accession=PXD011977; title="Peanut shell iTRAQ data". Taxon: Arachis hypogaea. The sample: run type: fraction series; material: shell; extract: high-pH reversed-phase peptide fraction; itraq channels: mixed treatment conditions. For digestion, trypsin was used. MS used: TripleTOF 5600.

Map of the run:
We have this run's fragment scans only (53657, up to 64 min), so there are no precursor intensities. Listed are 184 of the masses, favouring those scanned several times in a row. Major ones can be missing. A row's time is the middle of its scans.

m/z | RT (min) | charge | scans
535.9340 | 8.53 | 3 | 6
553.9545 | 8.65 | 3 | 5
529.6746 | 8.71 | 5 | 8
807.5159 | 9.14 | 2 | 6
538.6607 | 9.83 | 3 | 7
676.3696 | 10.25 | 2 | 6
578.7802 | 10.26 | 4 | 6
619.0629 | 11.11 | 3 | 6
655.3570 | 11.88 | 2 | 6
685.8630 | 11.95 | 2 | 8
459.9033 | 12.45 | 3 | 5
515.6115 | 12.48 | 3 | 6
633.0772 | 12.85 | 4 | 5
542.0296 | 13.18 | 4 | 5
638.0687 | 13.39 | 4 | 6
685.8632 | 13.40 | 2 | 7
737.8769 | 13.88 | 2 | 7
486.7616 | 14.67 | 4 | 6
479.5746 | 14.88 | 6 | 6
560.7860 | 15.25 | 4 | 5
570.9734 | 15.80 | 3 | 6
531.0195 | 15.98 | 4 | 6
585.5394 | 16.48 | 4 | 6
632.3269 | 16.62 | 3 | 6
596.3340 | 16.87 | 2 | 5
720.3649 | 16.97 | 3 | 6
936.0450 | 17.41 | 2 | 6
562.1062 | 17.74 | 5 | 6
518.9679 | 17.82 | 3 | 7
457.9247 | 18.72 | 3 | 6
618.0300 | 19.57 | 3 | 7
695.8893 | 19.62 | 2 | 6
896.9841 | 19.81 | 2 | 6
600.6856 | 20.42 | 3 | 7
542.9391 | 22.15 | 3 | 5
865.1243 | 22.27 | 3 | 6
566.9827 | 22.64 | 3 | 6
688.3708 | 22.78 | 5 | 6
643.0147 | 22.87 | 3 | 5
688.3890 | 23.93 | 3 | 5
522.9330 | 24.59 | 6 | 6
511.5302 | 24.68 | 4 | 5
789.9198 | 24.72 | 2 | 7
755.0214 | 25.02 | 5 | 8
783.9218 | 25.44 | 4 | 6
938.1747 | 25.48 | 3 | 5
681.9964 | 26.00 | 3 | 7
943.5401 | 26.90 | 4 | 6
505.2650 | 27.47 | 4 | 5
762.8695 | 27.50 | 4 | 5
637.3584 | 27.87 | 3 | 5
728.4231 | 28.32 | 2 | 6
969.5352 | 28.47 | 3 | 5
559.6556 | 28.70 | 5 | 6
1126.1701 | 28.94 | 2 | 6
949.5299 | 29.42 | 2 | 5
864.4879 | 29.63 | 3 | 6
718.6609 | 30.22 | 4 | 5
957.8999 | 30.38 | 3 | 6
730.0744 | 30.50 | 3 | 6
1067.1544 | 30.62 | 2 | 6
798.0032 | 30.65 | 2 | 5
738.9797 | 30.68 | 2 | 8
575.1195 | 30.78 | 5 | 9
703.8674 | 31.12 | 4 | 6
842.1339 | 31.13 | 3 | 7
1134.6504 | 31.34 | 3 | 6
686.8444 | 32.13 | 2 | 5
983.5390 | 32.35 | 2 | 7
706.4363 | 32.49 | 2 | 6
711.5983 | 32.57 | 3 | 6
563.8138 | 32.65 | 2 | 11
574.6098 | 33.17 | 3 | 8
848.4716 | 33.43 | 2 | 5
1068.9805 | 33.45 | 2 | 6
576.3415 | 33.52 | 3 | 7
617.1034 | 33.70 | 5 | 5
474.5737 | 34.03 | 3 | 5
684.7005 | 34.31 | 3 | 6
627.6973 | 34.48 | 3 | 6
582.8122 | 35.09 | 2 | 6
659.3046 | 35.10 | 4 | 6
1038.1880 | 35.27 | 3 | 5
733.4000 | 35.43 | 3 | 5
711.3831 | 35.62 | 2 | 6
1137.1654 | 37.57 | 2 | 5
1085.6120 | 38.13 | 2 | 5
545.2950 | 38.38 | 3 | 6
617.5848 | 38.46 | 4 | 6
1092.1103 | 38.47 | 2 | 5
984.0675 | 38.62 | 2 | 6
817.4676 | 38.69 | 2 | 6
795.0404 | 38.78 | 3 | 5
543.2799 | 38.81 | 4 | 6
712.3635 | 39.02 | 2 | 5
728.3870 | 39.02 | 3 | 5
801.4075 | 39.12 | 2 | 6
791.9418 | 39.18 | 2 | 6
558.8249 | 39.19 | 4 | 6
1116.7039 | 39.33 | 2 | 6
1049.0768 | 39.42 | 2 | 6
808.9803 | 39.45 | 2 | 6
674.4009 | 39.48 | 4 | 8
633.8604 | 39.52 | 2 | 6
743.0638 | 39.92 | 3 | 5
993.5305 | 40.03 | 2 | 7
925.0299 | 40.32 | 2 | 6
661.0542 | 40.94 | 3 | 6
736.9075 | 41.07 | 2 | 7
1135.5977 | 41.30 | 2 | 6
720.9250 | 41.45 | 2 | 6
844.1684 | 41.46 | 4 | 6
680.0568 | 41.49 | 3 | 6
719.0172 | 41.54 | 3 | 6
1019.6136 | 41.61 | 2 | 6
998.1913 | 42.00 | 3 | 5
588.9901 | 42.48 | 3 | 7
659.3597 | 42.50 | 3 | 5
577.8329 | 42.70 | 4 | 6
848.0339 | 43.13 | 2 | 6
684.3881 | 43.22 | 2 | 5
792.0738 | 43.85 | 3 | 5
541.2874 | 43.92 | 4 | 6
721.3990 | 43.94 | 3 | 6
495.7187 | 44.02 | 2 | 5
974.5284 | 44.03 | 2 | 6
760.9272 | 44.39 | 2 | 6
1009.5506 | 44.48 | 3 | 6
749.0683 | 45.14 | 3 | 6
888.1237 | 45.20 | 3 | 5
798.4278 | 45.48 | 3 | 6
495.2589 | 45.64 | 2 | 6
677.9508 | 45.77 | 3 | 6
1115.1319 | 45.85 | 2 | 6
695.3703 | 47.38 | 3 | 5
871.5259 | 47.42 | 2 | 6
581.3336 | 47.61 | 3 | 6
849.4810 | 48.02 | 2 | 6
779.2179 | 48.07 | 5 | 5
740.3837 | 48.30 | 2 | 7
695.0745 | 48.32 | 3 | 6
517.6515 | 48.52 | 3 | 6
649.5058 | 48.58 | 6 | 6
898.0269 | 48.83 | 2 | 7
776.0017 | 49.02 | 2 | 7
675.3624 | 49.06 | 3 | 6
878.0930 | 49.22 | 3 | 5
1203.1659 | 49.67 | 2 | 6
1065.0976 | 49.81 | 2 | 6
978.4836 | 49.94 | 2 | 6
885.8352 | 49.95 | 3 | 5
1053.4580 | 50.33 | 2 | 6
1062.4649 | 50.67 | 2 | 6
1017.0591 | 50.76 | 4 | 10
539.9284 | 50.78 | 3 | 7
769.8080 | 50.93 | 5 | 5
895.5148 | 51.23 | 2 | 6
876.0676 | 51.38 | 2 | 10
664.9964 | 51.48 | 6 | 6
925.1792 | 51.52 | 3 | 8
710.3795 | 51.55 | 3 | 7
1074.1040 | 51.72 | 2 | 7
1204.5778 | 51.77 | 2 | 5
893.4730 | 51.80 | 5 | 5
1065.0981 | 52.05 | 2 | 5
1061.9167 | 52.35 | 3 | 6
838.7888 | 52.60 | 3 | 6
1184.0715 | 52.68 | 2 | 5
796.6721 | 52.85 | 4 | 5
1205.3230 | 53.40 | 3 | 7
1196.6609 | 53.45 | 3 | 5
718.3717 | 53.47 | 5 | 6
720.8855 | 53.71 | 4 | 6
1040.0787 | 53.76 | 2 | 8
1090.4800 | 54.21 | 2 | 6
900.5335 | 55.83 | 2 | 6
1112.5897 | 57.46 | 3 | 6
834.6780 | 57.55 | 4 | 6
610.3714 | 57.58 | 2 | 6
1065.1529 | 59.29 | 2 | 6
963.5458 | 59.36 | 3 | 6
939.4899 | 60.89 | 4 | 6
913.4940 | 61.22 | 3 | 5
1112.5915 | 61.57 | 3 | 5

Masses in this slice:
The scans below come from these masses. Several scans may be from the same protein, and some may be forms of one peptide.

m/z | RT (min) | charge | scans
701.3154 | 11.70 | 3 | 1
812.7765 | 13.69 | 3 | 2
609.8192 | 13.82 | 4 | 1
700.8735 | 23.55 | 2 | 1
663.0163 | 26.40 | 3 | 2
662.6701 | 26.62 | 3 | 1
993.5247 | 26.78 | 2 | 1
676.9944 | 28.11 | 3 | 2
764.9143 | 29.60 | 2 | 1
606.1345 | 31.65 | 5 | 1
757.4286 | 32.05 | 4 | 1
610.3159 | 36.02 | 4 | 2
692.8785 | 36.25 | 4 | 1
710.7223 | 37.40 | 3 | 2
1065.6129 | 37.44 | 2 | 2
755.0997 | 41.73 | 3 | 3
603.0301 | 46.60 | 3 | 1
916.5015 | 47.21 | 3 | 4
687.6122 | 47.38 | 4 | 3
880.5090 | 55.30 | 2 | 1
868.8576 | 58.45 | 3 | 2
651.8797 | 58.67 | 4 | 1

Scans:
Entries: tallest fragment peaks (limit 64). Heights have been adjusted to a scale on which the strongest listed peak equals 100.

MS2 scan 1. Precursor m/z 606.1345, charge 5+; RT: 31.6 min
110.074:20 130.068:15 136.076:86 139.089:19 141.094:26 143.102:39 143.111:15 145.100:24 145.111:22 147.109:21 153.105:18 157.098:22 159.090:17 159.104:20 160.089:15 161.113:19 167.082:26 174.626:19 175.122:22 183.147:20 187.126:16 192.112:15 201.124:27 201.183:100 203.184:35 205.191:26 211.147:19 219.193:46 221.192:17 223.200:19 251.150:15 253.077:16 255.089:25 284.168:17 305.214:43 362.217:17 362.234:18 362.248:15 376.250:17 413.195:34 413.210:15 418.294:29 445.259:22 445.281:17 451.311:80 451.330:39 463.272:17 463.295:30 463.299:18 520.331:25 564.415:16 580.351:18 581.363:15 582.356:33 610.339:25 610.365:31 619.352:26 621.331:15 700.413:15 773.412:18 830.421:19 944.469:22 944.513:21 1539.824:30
Best hit: (itraq8)-GTFYGNYK(itraq8)PLSDIPSVVEK(itraq8)
ID confidence: 90%
Not ruled out: n/a
Source protein: Alcohol dehydrogenase 1 (Ahy_B08g094338, A0A444Y8L6)
Ion assignments: imm. Y at 136.076; y1 at 451.311; int. PLSD at 413.195; a3 at 582.356; b8 at 1539.824; b3 at 610.339; b6 at 944.469; b2-H2O at 445.259; b5 at 830.421; b4 at 773.412; y2 at 580.351; b1 at 362.234; b2 at 463.272

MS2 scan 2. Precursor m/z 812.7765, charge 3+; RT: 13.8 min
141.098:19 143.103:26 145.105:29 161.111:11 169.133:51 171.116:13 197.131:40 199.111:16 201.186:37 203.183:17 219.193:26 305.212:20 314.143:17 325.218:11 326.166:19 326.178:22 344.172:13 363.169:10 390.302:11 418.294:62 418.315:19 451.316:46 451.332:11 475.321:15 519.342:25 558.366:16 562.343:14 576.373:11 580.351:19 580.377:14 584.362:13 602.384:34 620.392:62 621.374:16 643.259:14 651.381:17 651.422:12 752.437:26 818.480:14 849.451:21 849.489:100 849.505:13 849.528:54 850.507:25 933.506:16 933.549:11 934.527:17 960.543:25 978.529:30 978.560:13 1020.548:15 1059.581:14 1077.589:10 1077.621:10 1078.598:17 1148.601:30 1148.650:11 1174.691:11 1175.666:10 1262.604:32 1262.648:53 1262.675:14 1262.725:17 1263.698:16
Best hit: (itraq8)-LTTPTDSGANPVEPTAEK(itraq8)
ID confidence: 99%
Not ruled out: n/a
Source protein: RanBD1 domain-containing protein (Ahy_A07g037366, A0A445CIJ3)
Ion assignments: b3 at 620.392; b1 at 418.294; b10 at 1262.648; y1 at 451.316; b3-H2O at 602.384; b9 at 1148.601; y6 at 978.529; y4 at 752.437; b2 at 519.342; y6-H2O at 960.543; tag ion at 305.212; y2 at 580.351; y3 at 651.381; b6 at 933.506; b7 at 1020.548; b5 at 818.480; b8-H2O at 1059.581; y2-H2O at 562.343; y5 at 849.505; a1 at 390.302; b8 at 1077.589; y7 at 1077.621

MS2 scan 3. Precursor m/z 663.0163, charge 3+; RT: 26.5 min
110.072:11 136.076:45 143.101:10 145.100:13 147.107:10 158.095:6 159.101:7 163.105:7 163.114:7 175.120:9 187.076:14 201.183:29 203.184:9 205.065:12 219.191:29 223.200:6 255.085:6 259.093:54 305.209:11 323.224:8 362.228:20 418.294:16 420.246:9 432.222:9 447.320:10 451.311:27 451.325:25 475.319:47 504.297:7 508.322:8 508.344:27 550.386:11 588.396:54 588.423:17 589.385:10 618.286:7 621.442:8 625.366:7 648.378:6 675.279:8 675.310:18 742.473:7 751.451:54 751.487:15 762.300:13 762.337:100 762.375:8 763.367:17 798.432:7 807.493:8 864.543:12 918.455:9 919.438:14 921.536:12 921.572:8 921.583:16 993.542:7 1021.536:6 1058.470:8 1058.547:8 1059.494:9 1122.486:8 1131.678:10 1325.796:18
Best hit: (itraq8)-GLLYLGM(ox)GVSGGEEGAR selected as M+1
ID confidence: 99%
Not ruled out: n/a
Source protein: 6-phosphogluconate dehydrogenase, decarboxylating (Ahy_A04g017421, A0A445DAZ1)
Ion assignments: y8 at 762.337; b3 at 588.396; b2 at 475.319; imm. Y at 136.076; b1 at 362.228; y7 at 675.310; b5 at 864.543; a2 at 447.320; y1 at 175.120; y4 at 432.222; b6 at 921.572; y12 at 1122.486; y6 at 618.286; y1-NH3 at 158.095

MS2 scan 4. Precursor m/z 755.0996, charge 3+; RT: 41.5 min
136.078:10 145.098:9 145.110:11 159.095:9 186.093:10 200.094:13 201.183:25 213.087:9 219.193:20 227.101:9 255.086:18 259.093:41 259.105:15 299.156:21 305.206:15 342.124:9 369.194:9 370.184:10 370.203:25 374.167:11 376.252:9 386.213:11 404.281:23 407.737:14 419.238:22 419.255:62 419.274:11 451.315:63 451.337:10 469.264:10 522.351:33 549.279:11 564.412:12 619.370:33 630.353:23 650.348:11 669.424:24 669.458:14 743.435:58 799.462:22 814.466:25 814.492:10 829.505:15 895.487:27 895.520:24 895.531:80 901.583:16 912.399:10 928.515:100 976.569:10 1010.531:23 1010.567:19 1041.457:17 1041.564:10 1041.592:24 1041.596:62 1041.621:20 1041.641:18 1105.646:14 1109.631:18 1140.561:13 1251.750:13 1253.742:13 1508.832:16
Best hit: (itraq8)-NPNLANLLVDPEFAK(itraq8)
ID confidence: 99%
Not ruled out: n/a
Source protein: 6-phosphogluconate dehydrogenase, decarboxylating (Ahy_A04g017421, A0A445DAZ1)
Ion assignments: b6 at 928.515; y1 at 451.315; b7 at 1041.596; b1 at 419.255; b4 at 743.435; y2 at 522.351; b5 at 814.466; y3 at 669.424; y5 at 895.520; b3 at 630.353; y6 at 1010.531; y7 at 1109.631; b9 at 1253.742

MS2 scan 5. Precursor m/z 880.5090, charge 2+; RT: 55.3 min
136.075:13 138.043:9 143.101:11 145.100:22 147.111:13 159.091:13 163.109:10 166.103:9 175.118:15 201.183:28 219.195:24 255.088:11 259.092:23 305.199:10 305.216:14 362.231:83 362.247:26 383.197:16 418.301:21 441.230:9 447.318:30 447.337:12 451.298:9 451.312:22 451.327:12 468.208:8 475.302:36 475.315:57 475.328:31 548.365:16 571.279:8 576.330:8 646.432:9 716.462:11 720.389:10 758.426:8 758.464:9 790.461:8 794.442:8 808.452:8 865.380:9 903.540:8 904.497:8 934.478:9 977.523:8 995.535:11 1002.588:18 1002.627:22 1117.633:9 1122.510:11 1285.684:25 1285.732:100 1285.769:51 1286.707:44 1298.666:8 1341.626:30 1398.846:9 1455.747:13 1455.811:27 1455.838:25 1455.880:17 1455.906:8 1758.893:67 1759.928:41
Best hit: (itraq8)-GIPADVLINAFGLR
ID confidence: 99%
Not ruled out: n/a
Source protein: Cupin type-1 domain-containing protein (Ahy_B02g058604, A0A445AEY9)
Ion assignments: y12 at 1285.732; b1 at 362.231; b2 at 475.315; a2 at 447.318; b12-NH3 at 1455.811; y9 at 1002.627; y1 at 175.118; y10 at 1117.633; y7 at 790.461; b5 at 758.426; y8 at 903.540

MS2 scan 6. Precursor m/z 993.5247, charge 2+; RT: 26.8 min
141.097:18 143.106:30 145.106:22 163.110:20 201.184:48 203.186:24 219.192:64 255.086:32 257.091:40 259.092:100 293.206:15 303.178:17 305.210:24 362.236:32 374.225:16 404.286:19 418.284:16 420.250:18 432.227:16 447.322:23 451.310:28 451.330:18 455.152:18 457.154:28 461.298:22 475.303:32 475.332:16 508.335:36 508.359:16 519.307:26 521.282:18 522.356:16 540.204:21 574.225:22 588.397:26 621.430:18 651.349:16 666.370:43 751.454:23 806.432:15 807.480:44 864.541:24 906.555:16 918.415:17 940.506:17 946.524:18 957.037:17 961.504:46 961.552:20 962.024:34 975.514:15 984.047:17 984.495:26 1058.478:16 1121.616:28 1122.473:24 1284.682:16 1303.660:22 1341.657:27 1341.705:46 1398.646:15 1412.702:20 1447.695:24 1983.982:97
Best hit: (itraq8)-GLLYLGM(ox)GVSGGEEGAR
ID confidence: 90%
Not ruled out: n/a
Source protein: 6-phosphogluconate dehydrogenase, decarboxylating (Ahy_A04g017421, A0A445DAZ1)
Ion assignments: parent-CH4SO++ at 961.504; b1 at 362.236; b3 at 588.397; parent-H2O++ at 984.495; y15-CH4SO at 1447.695; y12 at 1122.473; tag ion at 305.210; b5 at 864.541; b4 at 751.454; a2 at 447.322; y10 at 918.415; y3 at 303.178; y12-CH4SO at 1058.478; y4 at 432.227; y14 at 1398.646

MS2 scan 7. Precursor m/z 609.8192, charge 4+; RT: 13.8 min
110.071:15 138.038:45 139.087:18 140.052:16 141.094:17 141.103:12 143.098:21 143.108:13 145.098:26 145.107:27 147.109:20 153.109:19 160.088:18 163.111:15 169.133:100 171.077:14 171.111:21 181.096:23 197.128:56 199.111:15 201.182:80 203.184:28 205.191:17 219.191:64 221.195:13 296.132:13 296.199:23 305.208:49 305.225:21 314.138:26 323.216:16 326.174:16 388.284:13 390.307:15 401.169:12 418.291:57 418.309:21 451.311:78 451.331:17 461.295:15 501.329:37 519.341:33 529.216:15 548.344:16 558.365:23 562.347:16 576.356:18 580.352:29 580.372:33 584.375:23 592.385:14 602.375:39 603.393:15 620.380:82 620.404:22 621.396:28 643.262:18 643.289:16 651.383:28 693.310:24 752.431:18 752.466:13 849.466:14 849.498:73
The same neutral mass as scan 2, at another charge and at about the same time. Shared peaks include that scan's b1, b2, b3, y1, y2, y3, y4 and y5.
Best hit: (itraq8)-LTTPTDSGANPVEPTAEK(itraq8)
ID confidence: 90%
Not ruled out: n/a
Source protein: RanBD1 domain-containing protein (Ahy_A07g037366, A0A445CIJ3)
Ion assignments: y1 at 451.311; y5 at 849.498; b1 at 418.291; tag ion at 305.208; b3-H2O at 602.375; b2-H2O at 501.329; b2 at 519.341; y2 at 580.352; y3 at 651.383; b3 at 620.404; y4 at 752.431; y2-H2O at 562.347; int. PTDSGA at 529.216; a1 at 390.307; a3 at 592.385

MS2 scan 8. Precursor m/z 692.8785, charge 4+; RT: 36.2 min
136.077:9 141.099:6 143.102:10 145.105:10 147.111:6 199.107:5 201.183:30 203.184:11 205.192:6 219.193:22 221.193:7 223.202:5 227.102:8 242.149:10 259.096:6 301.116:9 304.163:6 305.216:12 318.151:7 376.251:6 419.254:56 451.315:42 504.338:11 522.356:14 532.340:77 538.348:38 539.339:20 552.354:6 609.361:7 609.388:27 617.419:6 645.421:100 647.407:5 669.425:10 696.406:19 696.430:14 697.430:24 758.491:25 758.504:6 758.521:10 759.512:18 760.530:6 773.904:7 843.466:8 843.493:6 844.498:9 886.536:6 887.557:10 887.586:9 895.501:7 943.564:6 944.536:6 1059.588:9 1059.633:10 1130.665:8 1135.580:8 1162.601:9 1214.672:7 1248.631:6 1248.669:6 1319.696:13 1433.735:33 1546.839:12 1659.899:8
Relative to scan 4, this peptide measures about 505.21 Da heavier. The peaks in common include scan 4's y1, y2 and y3. Shifted by that mass: that scan's b3 to 1135.580 (b7 here), b4 to 1248.669 (b8 here), b5 to 1319.696 (b9 here), b6 to 1433.735 (b10 here).
Best hit: (itraq8)-AYDRNPNLANLLVDPEFAK(itraq8)
ID confidence: 99%
Not ruled out: n/a
Source protein: 6-phosphogluconate dehydrogenase, decarboxylating (Ahy_A04g017421, A0A445DAZ1)
Ion assignments: y1 at 451.315; b10 at 1433.735; y2 at 522.356; b9 at 1319.696; tag ion at 305.216; b11 at 1546.839; y3 at 669.425; imm. Y at 136.077; b7 at 1135.580; b12 at 1659.899; b11++ at 773.904; b8 at 1248.669; b1 at 376.251
Likely co-fragmented peptide: (itraq8)-NLILQGDATFSASK(itraq8) (3+), giving b2 at 532.340; y2 at 538.348; y3 at 609.388; b3 at 645.421; b4 at 758.504; y5 at 843.493; y6 at 944.536

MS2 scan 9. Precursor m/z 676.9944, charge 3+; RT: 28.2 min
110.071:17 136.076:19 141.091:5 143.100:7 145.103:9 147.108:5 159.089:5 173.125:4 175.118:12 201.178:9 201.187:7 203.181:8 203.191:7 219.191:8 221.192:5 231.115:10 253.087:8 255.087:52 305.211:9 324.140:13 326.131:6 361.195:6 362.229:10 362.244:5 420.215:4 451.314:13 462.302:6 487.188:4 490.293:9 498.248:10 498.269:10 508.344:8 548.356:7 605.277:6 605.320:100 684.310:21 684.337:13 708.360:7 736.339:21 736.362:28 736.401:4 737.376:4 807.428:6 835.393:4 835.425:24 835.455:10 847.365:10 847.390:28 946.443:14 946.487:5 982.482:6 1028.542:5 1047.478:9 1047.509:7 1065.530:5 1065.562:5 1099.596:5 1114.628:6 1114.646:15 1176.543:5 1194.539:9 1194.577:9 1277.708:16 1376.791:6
Best hit: (itraq8)-GQDMVFTVYGEHWR
ID confidence: 99%
Not ruled out: n/a
Source protein: Trans-cinnamate 4-monooxygenase (Ahy_B01g051596, A0A445AMC5)
Ion assignments: b3 at 605.320; b4 at 736.362; y6 at 847.390; b5 at 835.425; y5 at 684.310; imm. Y at 136.076; imm. H at 110.071; y7 at 946.443; y1 at 175.118; b1 at 362.229; int. MV at 231.115; y3 at 498.248; tag ion at 305.211; y9 at 1194.577; b2 at 490.293; a4 at 708.360; y8 at 1047.509; a2 at 462.302; a5 at 807.428; y2 at 361.195; b6 at 982.482; b7-H2O at 1065.530; imm. W at 159.089; y9-H2O at 1176.543; int. YGEH at 487.188

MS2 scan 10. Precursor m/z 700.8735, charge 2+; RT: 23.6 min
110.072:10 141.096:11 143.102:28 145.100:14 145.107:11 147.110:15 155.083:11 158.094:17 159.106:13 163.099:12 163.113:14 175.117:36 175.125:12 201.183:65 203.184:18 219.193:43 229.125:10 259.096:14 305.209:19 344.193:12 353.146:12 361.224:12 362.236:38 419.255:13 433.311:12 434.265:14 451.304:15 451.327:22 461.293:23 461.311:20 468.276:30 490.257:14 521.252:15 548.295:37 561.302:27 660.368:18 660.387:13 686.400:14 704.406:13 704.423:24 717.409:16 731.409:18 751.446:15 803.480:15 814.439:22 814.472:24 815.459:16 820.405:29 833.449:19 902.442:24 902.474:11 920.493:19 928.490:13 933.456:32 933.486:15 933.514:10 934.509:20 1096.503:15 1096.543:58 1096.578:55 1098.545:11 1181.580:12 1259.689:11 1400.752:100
Best hit: (itraq8)-YLGLENMTR
ID confidence: 90%
Not ruled out: n/a
Source protein: AP-2 complex subunit alpha (Ahy_A08g039418, A0A445BW90)
Ion assignments: parent at 1400.752; y1 at 175.117; b1 at 468.276; y7 at 820.405; y1-NH3 at 158.094; y8 at 933.486; y4 at 521.252
Likely co-fragmented peptide: (itraq8)-NELDGSFTSDAVAESVR (3+), giving y5 at 561.302; y6 at 660.368; y7 at 731.409; y11 at 1181.580

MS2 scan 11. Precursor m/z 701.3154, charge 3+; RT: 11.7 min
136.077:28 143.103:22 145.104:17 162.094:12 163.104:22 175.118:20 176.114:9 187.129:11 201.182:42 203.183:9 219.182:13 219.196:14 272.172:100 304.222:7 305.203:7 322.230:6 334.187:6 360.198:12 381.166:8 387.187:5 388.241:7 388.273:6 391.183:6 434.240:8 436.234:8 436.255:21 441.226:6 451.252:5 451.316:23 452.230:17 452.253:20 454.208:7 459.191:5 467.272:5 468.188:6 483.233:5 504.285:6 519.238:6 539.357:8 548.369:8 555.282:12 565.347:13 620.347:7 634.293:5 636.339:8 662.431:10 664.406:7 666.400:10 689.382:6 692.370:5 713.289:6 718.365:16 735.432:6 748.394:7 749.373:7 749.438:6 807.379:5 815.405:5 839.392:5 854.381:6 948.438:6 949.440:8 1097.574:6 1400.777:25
Best hit: (itraq8)-MPSM(ox)SSNVDDYPADPR
ID confidence: 55%
Not ruled out: (itraq8)-M(ox)PSMSSNVDDYPADPR (35%)
Source protein: AP-2 complex subunit alpha (Ahy_A08g039418, A0A445BW90)
Ion assignments, assuming the first: y2 at 272.172; imm. Y at 136.077; b1 at 436.255; y1 at 175.118; y6 at 718.365; y5 at 555.282; b3 at 620.347; b4-H2O at 749.373

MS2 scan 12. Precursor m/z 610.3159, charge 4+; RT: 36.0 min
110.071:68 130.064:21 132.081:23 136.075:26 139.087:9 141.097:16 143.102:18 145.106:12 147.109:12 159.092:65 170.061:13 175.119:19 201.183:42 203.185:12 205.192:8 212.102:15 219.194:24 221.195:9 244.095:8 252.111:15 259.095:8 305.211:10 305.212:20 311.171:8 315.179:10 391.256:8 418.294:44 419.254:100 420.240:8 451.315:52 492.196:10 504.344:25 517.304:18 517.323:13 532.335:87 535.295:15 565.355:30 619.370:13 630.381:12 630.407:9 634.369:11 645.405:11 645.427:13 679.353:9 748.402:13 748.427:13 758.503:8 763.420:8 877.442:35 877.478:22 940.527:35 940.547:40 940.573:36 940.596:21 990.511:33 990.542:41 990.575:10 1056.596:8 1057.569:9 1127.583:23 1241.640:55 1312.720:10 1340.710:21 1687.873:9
Best hit: (itraq8)-LSNEELHNVFAEWNK(itraq8)
ID confidence: 98%
Not ruled out: n/a
Source protein: 6-phosphogluconate dehydrogenase, decarboxylating (Ahy_A04g017421, A0A445DAZ1)
Ion assignments: imm. H at 110.071; imm. W at 159.092; b8 at 1241.640; y1 at 451.315; b1 at 418.294; b6 at 990.542; b5 at 877.442; y2 at 565.355; b7 at 1127.583; b9 at 1340.710; b4 at 748.402; b3 at 619.370; tag ion at 305.211; b12 at 1687.873

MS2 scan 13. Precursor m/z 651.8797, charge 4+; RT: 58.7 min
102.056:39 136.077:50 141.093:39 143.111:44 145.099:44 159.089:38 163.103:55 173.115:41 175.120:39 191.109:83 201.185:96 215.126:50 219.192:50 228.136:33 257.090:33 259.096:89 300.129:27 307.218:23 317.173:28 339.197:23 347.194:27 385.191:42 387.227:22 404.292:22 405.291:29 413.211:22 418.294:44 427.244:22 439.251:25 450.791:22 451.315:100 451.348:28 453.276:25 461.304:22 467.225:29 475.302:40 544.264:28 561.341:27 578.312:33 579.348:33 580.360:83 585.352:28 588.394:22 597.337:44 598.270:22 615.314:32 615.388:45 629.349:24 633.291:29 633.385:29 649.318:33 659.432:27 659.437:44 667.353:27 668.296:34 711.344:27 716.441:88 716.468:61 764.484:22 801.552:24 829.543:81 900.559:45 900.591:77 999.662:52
Best hit: (itraq8)-IGLAGLAVMGQNLALNIAEK(itraq8)
ID confidence: 99%
Not ruled out: n/a
Source protein: a variant or close relative of 6-phosphogluconate dehydrogenase, decarboxylating (Ahy_A04g017421, A0A445DAZ1)
Ion assignments: y1 at 451.315; y2 at 580.360; b6 at 829.543; b7 at 900.591; b5 at 716.468; b8 at 999.662; b4 at 659.437; b1 at 418.294; imm. E at 102.056; y3-H2O at 633.385; int. GQN at 300.129; a6 at 801.552; b3 at 588.394; int. GQNL at 413.211; y4 at 764.484

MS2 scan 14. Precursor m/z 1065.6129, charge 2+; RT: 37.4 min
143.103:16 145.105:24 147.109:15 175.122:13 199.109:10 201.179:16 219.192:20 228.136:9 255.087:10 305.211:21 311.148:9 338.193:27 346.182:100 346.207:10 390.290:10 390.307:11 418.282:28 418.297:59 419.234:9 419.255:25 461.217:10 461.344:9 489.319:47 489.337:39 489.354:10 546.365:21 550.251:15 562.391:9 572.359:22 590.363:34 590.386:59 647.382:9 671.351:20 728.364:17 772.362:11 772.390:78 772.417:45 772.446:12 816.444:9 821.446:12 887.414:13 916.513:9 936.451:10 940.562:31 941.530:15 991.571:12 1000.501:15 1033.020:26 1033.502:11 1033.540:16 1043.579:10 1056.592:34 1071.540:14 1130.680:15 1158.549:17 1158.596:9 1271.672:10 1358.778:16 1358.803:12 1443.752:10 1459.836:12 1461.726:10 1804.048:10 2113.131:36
Best hit: (itraq8)-LATPTALSALDTPLDGNR
ID confidence: 99%
Not ruled out: n/a
Source protein: C3H1-type domain-containing protein (Ahy_B07g088226, A0A444YDZ0)
Ion assignments: y3 at 346.182; y7 at 772.390; b3 at 590.386; b1 at 418.297; b2 at 489.337; parent-H2O++ at 1056.592; y6 at 671.351; b11 at 1358.778; b9 at 1130.680; y9 at 1000.501; y10 at 1071.540; y8 at 887.414; y1 at 175.122; y16++ at 821.446; b12 at 1459.836; a1 at 390.307; y14 at 1443.752; y4 at 461.217; y12 at 1271.672; int. TP at 199.109; a3 at 562.391; y11 at 1158.596; a2 at 461.344

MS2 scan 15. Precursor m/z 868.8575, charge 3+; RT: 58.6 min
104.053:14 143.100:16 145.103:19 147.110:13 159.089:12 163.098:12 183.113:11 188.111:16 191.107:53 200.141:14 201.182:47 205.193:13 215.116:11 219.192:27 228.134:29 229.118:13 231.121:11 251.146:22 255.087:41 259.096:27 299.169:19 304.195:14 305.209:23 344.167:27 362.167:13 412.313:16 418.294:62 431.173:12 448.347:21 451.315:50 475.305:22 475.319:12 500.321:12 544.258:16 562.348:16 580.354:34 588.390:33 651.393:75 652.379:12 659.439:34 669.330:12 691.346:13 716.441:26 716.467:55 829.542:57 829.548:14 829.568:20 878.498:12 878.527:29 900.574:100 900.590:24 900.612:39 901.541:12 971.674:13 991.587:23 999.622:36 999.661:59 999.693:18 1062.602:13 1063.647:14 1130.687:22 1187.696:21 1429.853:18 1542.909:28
The same neutral mass as scan 13, in a different charge state and at about the same time. The peaks in common include that scan's b1, b4, b5, b6, b7, b8, y1 and y2.
Best hit: (itraq8)-IGLAGLAVMGQNLALNIAEK(itraq8)
ID confidence: 99%
Not ruled out: n/a
Source protein: a variant or close relative of 6-phosphogluconate dehydrogenase, decarboxylating (Ahy_A04g017421, A0A445DAZ1)
Ion assignments: y3 at 651.393; b1 at 418.294; b8 at 999.661; b6 at 829.542; b5 at 716.467; y1 at 451.315; b4 at 659.439; y2 at 580.354; y5 at 878.527; b13 at 1542.909; b7 at 900.590; b9 at 1130.687; b10 at 1187.696; int. NLA at 299.169; y2-H2O at 562.348; imm. M at 104.053; b2 at 475.319; int. MGQN at 431.173

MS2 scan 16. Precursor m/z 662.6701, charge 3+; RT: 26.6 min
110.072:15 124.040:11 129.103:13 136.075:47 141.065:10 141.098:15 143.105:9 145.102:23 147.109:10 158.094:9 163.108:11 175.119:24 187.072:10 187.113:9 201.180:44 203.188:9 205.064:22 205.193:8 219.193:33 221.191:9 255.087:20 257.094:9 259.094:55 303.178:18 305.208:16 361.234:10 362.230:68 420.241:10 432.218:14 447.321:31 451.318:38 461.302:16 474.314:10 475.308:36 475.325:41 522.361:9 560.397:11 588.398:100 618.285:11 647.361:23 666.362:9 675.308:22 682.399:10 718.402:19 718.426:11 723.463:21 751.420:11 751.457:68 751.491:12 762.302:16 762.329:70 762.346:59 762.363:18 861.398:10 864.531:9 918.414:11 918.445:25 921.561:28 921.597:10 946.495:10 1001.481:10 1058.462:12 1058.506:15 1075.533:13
Same neutral mass as scan 6, at another charge and at about the same time. Recurring here: that scan's b1, b3, b4, y3, y4 and y10.
Best hit: (itraq8)-GLLYLGM(ox)GVSGGEEGAR
ID confidence: 99%
Not ruled out: n/a
Source protein: 6-phosphogluconate dehydrogenase, decarboxylating (Ahy_A04g017421, A0A445DAZ1)
Ion assignments: b3 at 588.398; b4 at 751.457; b1 at 362.230; y8 at 762.346; int. EE at 259.094; imm. Y at 136.075; b2 at 475.325; a2 at 447.321; b6 at 921.561; y1 at 175.119; int. GM(ox) at 205.064; y7 at 675.308; a4 at 723.463; y3 at 303.178; y4 at 432.218; a3 at 560.397; y6 at 618.285; y10 at 918.414; y9 at 861.398; int. GE at 187.072; y1-NH3 at 158.094

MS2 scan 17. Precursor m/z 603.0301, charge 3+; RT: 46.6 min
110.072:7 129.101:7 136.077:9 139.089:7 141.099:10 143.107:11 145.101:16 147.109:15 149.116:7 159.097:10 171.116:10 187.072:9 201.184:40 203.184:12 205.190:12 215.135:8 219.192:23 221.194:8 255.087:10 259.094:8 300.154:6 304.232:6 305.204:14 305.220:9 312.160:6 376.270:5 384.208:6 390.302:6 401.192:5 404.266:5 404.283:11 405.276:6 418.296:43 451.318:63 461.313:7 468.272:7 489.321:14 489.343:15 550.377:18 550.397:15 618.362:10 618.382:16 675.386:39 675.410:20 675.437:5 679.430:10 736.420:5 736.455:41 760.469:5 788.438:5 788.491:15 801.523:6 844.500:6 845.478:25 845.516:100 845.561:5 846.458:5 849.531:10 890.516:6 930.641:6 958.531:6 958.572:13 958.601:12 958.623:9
Best hit: (itraq8)-LAEGLGILGEVK(itraq8)
ID confidence: 99%
Not ruled out: n/a
Source protein: AAA+ ATPase domain-containing protein (Ahy_B07g086498, A0A444YA21)
Ion assignments: b6 at 845.516; y1 at 451.318; b1 at 418.296; y4 at 736.455; b4 at 675.386; y2 at 550.377; b3 at 618.382; b2 at 489.343; b5 at 788.491; b7 at 958.601; y3 at 679.430; y5 at 849.531; int. EG at 187.072; int. EGL at 300.154; a1 at 390.302

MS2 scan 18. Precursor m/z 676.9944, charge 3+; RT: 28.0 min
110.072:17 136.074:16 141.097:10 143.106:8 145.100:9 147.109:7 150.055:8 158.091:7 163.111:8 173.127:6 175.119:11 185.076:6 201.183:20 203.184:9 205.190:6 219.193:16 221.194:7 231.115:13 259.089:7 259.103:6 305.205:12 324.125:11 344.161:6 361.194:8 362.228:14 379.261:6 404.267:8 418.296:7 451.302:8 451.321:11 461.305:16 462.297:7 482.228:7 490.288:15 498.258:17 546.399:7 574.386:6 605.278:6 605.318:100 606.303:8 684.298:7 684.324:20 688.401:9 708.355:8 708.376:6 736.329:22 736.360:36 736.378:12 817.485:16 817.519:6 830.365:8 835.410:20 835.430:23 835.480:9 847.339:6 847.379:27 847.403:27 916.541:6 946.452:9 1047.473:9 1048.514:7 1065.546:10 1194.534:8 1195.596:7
The same precursor as scan 9 and at about the same time. The peaks in common include scan 9's b4, b5, y1, y2, y3, y5, y6 and y7.
Best hit: (itraq8)-GQDMVFTVYGEHWR
ID confidence: 99%
Not ruled out: n/a
Source protein: Trans-cinnamate 4-monooxygenase (Ahy_B01g051596, A0A445AMC5)
Ion assignments: b3 at 605.318; b4 at 736.360; y6 at 847.379; b5 at 835.430; y5 at 684.324; imm. H at 110.072; y3 at 498.258; imm. Y at 136.074; b2 at 490.288; int. MV at 231.115; y1 at 175.119; b7-H2O at 1065.546; y7 at 946.452; y2 at 361.194; y6-NH3 at 830.365; y1-NH3 at 158.091; a2 at 462.297

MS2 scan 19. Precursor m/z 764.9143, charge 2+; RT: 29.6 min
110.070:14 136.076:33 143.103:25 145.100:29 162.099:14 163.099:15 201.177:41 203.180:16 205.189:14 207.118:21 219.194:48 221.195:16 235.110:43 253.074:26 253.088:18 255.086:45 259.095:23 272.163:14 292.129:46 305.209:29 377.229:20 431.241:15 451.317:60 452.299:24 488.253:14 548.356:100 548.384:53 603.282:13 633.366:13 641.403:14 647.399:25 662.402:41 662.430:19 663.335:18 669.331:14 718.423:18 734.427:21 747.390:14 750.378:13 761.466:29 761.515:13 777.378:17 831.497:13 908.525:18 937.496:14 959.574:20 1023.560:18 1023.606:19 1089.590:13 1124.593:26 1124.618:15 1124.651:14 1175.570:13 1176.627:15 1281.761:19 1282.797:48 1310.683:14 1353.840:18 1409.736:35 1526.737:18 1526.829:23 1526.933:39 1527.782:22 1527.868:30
Best hit: SFGITDFVNPK(itraq8)
ID confidence: 99%
Not ruled out: n/a
Source protein: Alcohol dehydrogenase 1 (Ahy_B08g094338, A0A444Y8L6)
Ion assignments: y1 at 451.317; b3 at 292.129; b2 at 235.110; y3 at 662.402; tag ion at 305.209; y6 at 1023.560; y7 at 1124.618; b5-H2O at 488.253; b6-H2O at 603.282

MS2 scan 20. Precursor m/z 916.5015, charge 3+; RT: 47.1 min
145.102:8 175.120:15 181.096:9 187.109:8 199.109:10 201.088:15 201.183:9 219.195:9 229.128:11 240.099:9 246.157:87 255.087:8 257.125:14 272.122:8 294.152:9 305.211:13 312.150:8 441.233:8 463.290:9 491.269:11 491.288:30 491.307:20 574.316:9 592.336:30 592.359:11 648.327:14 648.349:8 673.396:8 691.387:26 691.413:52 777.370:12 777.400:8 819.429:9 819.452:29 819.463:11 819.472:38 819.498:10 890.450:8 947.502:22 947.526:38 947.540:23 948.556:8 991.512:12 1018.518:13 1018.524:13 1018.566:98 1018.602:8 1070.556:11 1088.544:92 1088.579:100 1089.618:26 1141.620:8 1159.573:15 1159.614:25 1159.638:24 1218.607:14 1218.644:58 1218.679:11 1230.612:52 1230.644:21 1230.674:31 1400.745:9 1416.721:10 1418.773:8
Best hit: (itraq8)-WTVQQAAELSVAAPTIESSLDAR
ID confidence: 99%
Not ruled out: n/a
Source protein: 6-phosphogluconate dehydrogenase, decarboxylating (Ahy_A04g017421, A0A445DAZ1)
Ion assignments: b6 at 1018.566; y10 at 1088.544; y2 at 246.157; b8 at 1218.644; b3 at 691.413; b5 at 947.526; b1 at 491.288; b2 at 592.336; b7 at 1089.618; y11 at 1159.614; y12 at 1230.644; y1 at 175.120; int. AE at 201.088; y6 at 648.327; int. QQ at 257.125; tag ion at 305.211; y7 at 777.370; y9 at 991.512; y10-H2O at 1070.556; y2-NH3 at 229.128; b4 at 819.463; int. PT at 199.109; y14 at 1416.721; a1 at 463.290; b10-H2O at 1400.745; y3++ at 181.096; int. SV at 187.109; int. PTIE at 441.233; y8 at 890.450; b10 at 1418.773; b3-H2O at 673.396

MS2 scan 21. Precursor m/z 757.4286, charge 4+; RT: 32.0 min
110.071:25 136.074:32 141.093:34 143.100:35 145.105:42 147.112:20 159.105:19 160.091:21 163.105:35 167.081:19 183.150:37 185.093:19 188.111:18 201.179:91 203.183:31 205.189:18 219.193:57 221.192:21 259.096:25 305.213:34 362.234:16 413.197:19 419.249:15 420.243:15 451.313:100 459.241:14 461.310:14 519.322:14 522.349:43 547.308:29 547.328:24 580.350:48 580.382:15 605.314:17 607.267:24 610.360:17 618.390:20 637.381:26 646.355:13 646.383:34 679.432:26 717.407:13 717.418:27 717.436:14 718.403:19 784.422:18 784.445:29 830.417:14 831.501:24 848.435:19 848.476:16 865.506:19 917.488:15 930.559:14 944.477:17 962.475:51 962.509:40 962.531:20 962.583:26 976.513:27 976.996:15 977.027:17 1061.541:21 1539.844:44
The same neutral mass as scan 1, at another charge and at about the same time. The peaks in common include that scan's b1, b6, b8, y1 and y2.
Best hit: (itraq8)-GTFYGNYK(itraq8)PLSDIPSVVEK(itraq8)
ID confidence: 99%
Not ruled out: n/a
Source protein: Alcohol dehydrogenase 1 (Ahy_B08g094338, A0A444Y8L6)
Ion assignments: y1 at 451.313; y2 at 580.350; b8 at 1539.844; tag ion at 305.213; imm. Y at 136.074; b12++ at 976.513; y6 at 962.583; y3 at 679.432; b6 at 944.477; b3 at 610.360; b1 at 362.234

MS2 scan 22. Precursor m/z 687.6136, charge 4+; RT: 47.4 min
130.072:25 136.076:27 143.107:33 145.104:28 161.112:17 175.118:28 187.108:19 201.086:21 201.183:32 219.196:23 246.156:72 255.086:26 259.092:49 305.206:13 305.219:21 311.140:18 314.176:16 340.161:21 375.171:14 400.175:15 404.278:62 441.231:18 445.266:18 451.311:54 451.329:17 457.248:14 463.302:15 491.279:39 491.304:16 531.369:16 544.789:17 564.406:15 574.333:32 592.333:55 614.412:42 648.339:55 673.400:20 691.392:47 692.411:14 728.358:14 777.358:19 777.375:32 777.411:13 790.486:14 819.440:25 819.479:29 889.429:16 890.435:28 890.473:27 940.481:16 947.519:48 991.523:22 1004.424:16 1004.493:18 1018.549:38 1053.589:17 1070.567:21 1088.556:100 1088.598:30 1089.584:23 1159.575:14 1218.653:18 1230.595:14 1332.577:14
Same neutral mass as scan 20, at another charge and at about the same time. The peaks in common include scan 20's b6, b8, y1, y2, y6, y7, y9 and y10.
Best hit: (itraq8)-WTVQQAAELSVAAPTIESSLDAR
ID confidence: 99%
Not ruled out: n/a
Source protein: 6-phosphogluconate dehydrogenase, decarboxylating (Ahy_A04g017421, A0A445DAZ1)
Ion assignments: y10 at 1088.556; y2 at 246.156; b2 at 592.333; y6 at 648.339; b5 at 947.519; b6 at 1018.549; y7 at 777.375; b2-H2O at 574.333; b4 at 819.479; y1 at 175.118; y8 at 890.473; b7 at 1089.584; y9 at 991.523; y10-H2O at 1070.567; b3-H2O at 673.400; b8 at 1218.653; y10++ at 544.789; a1 at 463.302; y11 at 1159.575; y4-NH3 at 457.248

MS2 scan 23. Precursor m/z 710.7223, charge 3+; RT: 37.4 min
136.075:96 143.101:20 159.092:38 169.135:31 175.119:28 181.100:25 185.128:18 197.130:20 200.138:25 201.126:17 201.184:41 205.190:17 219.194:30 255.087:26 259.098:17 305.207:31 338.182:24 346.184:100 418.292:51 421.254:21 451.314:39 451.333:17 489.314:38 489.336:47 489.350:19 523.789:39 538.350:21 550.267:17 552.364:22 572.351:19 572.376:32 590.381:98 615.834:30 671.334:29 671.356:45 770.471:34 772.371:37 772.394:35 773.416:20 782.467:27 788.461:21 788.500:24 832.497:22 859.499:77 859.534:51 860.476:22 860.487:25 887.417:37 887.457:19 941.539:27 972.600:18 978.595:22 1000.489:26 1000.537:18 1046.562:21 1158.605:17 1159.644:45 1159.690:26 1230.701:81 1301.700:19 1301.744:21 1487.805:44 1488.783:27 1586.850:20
Same neutral mass as scan 14, in a different charge state and at about the same time. Shared peaks include scan 14's b2, b3, y1, y3, y6, y7, y8 and y9.
Best hit: (itraq8)-LATPTALSALDTPLDGNR
ID confidence: 99%
Not ruled out: n/a
Source protein: C3H1-type domain-containing protein (Ahy_B07g088226, A0A444YDZ0)
Ion assignments: y3 at 346.184; b3 at 590.381; b6 at 859.534; b1 at 418.292; b2 at 489.336; y6 at 671.356; y8 at 887.417; y7 at 772.394; b5-H2O at 770.471; b3-H2O at 572.376; y1 at 175.119; y9 at 1000.489; b7 at 972.600

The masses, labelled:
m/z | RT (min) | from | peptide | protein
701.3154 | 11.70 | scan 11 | (itraq8)-MPSM(ox)SSNVDDYPADPR (site uncertain) | AP-2 complex subunit alpha (A0A445BW90)
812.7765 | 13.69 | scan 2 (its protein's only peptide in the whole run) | (itraq8)-LTTPTDSGANPVEPTAEK(itraq8) | RanBD1 domain-containing protein (A0A445CIJ3) (rests on one peptide)
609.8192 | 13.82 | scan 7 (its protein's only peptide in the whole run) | (itraq8)-LTTPTDSGANPVEPTAEK(itraq8) | RanBD1 domain-containing protein (A0A445CIJ3) (rests on one peptide)
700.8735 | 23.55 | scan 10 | (itraq8)-YLGLENMTR | AP-2 complex subunit alpha (A0A445BW90)
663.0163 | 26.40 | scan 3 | (itraq8)-GLLYLGM(ox)GVSGGEEGAR selected as M+1 | 6-phosphogluconate dehydrogenase, decarboxylating (A0A445DAZ1)
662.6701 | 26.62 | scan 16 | (itraq8)-GLLYLGM(ox)GVSGGEEGAR | 6-phosphogluconate dehydrogenase, decarboxylating (A0A445DAZ1)
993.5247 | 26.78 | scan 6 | (itraq8)-GLLYLGM(ox)GVSGGEEGAR | 6-phosphogluconate dehydrogenase, decarboxylating (A0A445DAZ1)
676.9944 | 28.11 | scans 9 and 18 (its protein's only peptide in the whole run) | (itraq8)-GQDMVFTVYGEHWR | Trans-cinnamate 4-monooxygenase (A0A445AMC5) (rests on one peptide)
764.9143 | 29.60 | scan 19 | SFGITDFVNPK(itraq8) | Alcohol dehydrogenase 1 (A0A444Y8L6)
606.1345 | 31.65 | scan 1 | (itraq8)-GTFYGNYK(itraq8)PLSDIPSVVEK(itraq8) | Alcohol dehydrogenase 1 (A0A444Y8L6)
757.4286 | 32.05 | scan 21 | (itraq8)-GTFYGNYK(itraq8)PLSDIPSVVEK(itraq8) | Alcohol dehydrogenase 1 (A0A444Y8L6)
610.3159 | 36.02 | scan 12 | (itraq8)-LSNEELHNVFAEWNK(itraq8) | 6-phosphogluconate dehydrogenase, decarboxylating (A0A445DAZ1)
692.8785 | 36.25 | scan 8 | (itraq8)-AYDRNPNLANLLVDPEFAK(itraq8) | 6-phosphogluconate dehydrogenase, decarboxylating (A0A445DAZ1)
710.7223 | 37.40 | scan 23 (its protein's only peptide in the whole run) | (itraq8)-LATPTALSALDTPLDGNR | C3H1-type domain-containing protein (A0A444YDZ0) (rests on one peptide)
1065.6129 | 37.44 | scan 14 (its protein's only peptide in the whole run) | (itraq8)-LATPTALSALDTPLDGNR | C3H1-type domain-containing protein (A0A444YDZ0) (rests on one peptide)
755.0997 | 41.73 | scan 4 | (itraq8)-NPNLANLLVDPEFAK(itraq8) | 6-phosphogluconate dehydrogenase, decarboxylating (A0A445DAZ1)
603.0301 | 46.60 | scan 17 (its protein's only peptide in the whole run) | (itraq8)-LAEGLGILGEVK(itraq8) | AAA+ ATPase domain-containing protein (A0A444YA21) (rests on one peptide)
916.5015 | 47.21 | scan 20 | (itraq8)-WTVQQAAELSVAAPTIESSLDAR | 6-phosphogluconate dehydrogenase, decarboxylating (A0A445DAZ1)
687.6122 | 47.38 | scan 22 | (itraq8)-WTVQQAAELSVAAPTIESSLDAR | 6-phosphogluconate dehydrogenase, decarboxylating (A0A445DAZ1)
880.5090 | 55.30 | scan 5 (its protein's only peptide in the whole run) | (itraq8)-GIPADVLINAFGLR | Cupin type-1 domain-containing protein (A0A445AEY9) (rests on one peptide)
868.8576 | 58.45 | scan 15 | (itraq8)-IGLAGLAVMGQNLALNIAEK(itraq8) | a variant or close relative of 6-phosphogluconate dehydrogenase, decarboxylating (A0A445DAZ1)
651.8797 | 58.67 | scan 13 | (itraq8)-IGLAGLAVMGQNLALNIAEK(itraq8) | a variant or close relative of 6-phosphogluconate dehydrogenase, decarboxylating (A0A445DAZ1)

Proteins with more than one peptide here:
- Scans 1, 19 and 21: 2 peptides of Alcohol dehydrogenase 1 (Ahy_B08g094338, A0A444Y8L6). These scans cover residues 240-250 and 322-340 of its 382 residues.
- Scans 3, 4, 6, 8, 12, 13, 15, 16, 20 and 22: 6 peptides of 6-phosphogluconate dehydrogenase, decarboxylating (Ahy_A04g017421, A0A445DAZ1) or of its close relatives.
- Scans 10 and 11: 2 peptides of AP-2 complex subunit alpha (Ahy_A08g039418, A0A445BW90). These scans cover residues 339-347 and 658-673 of its 1023 residues.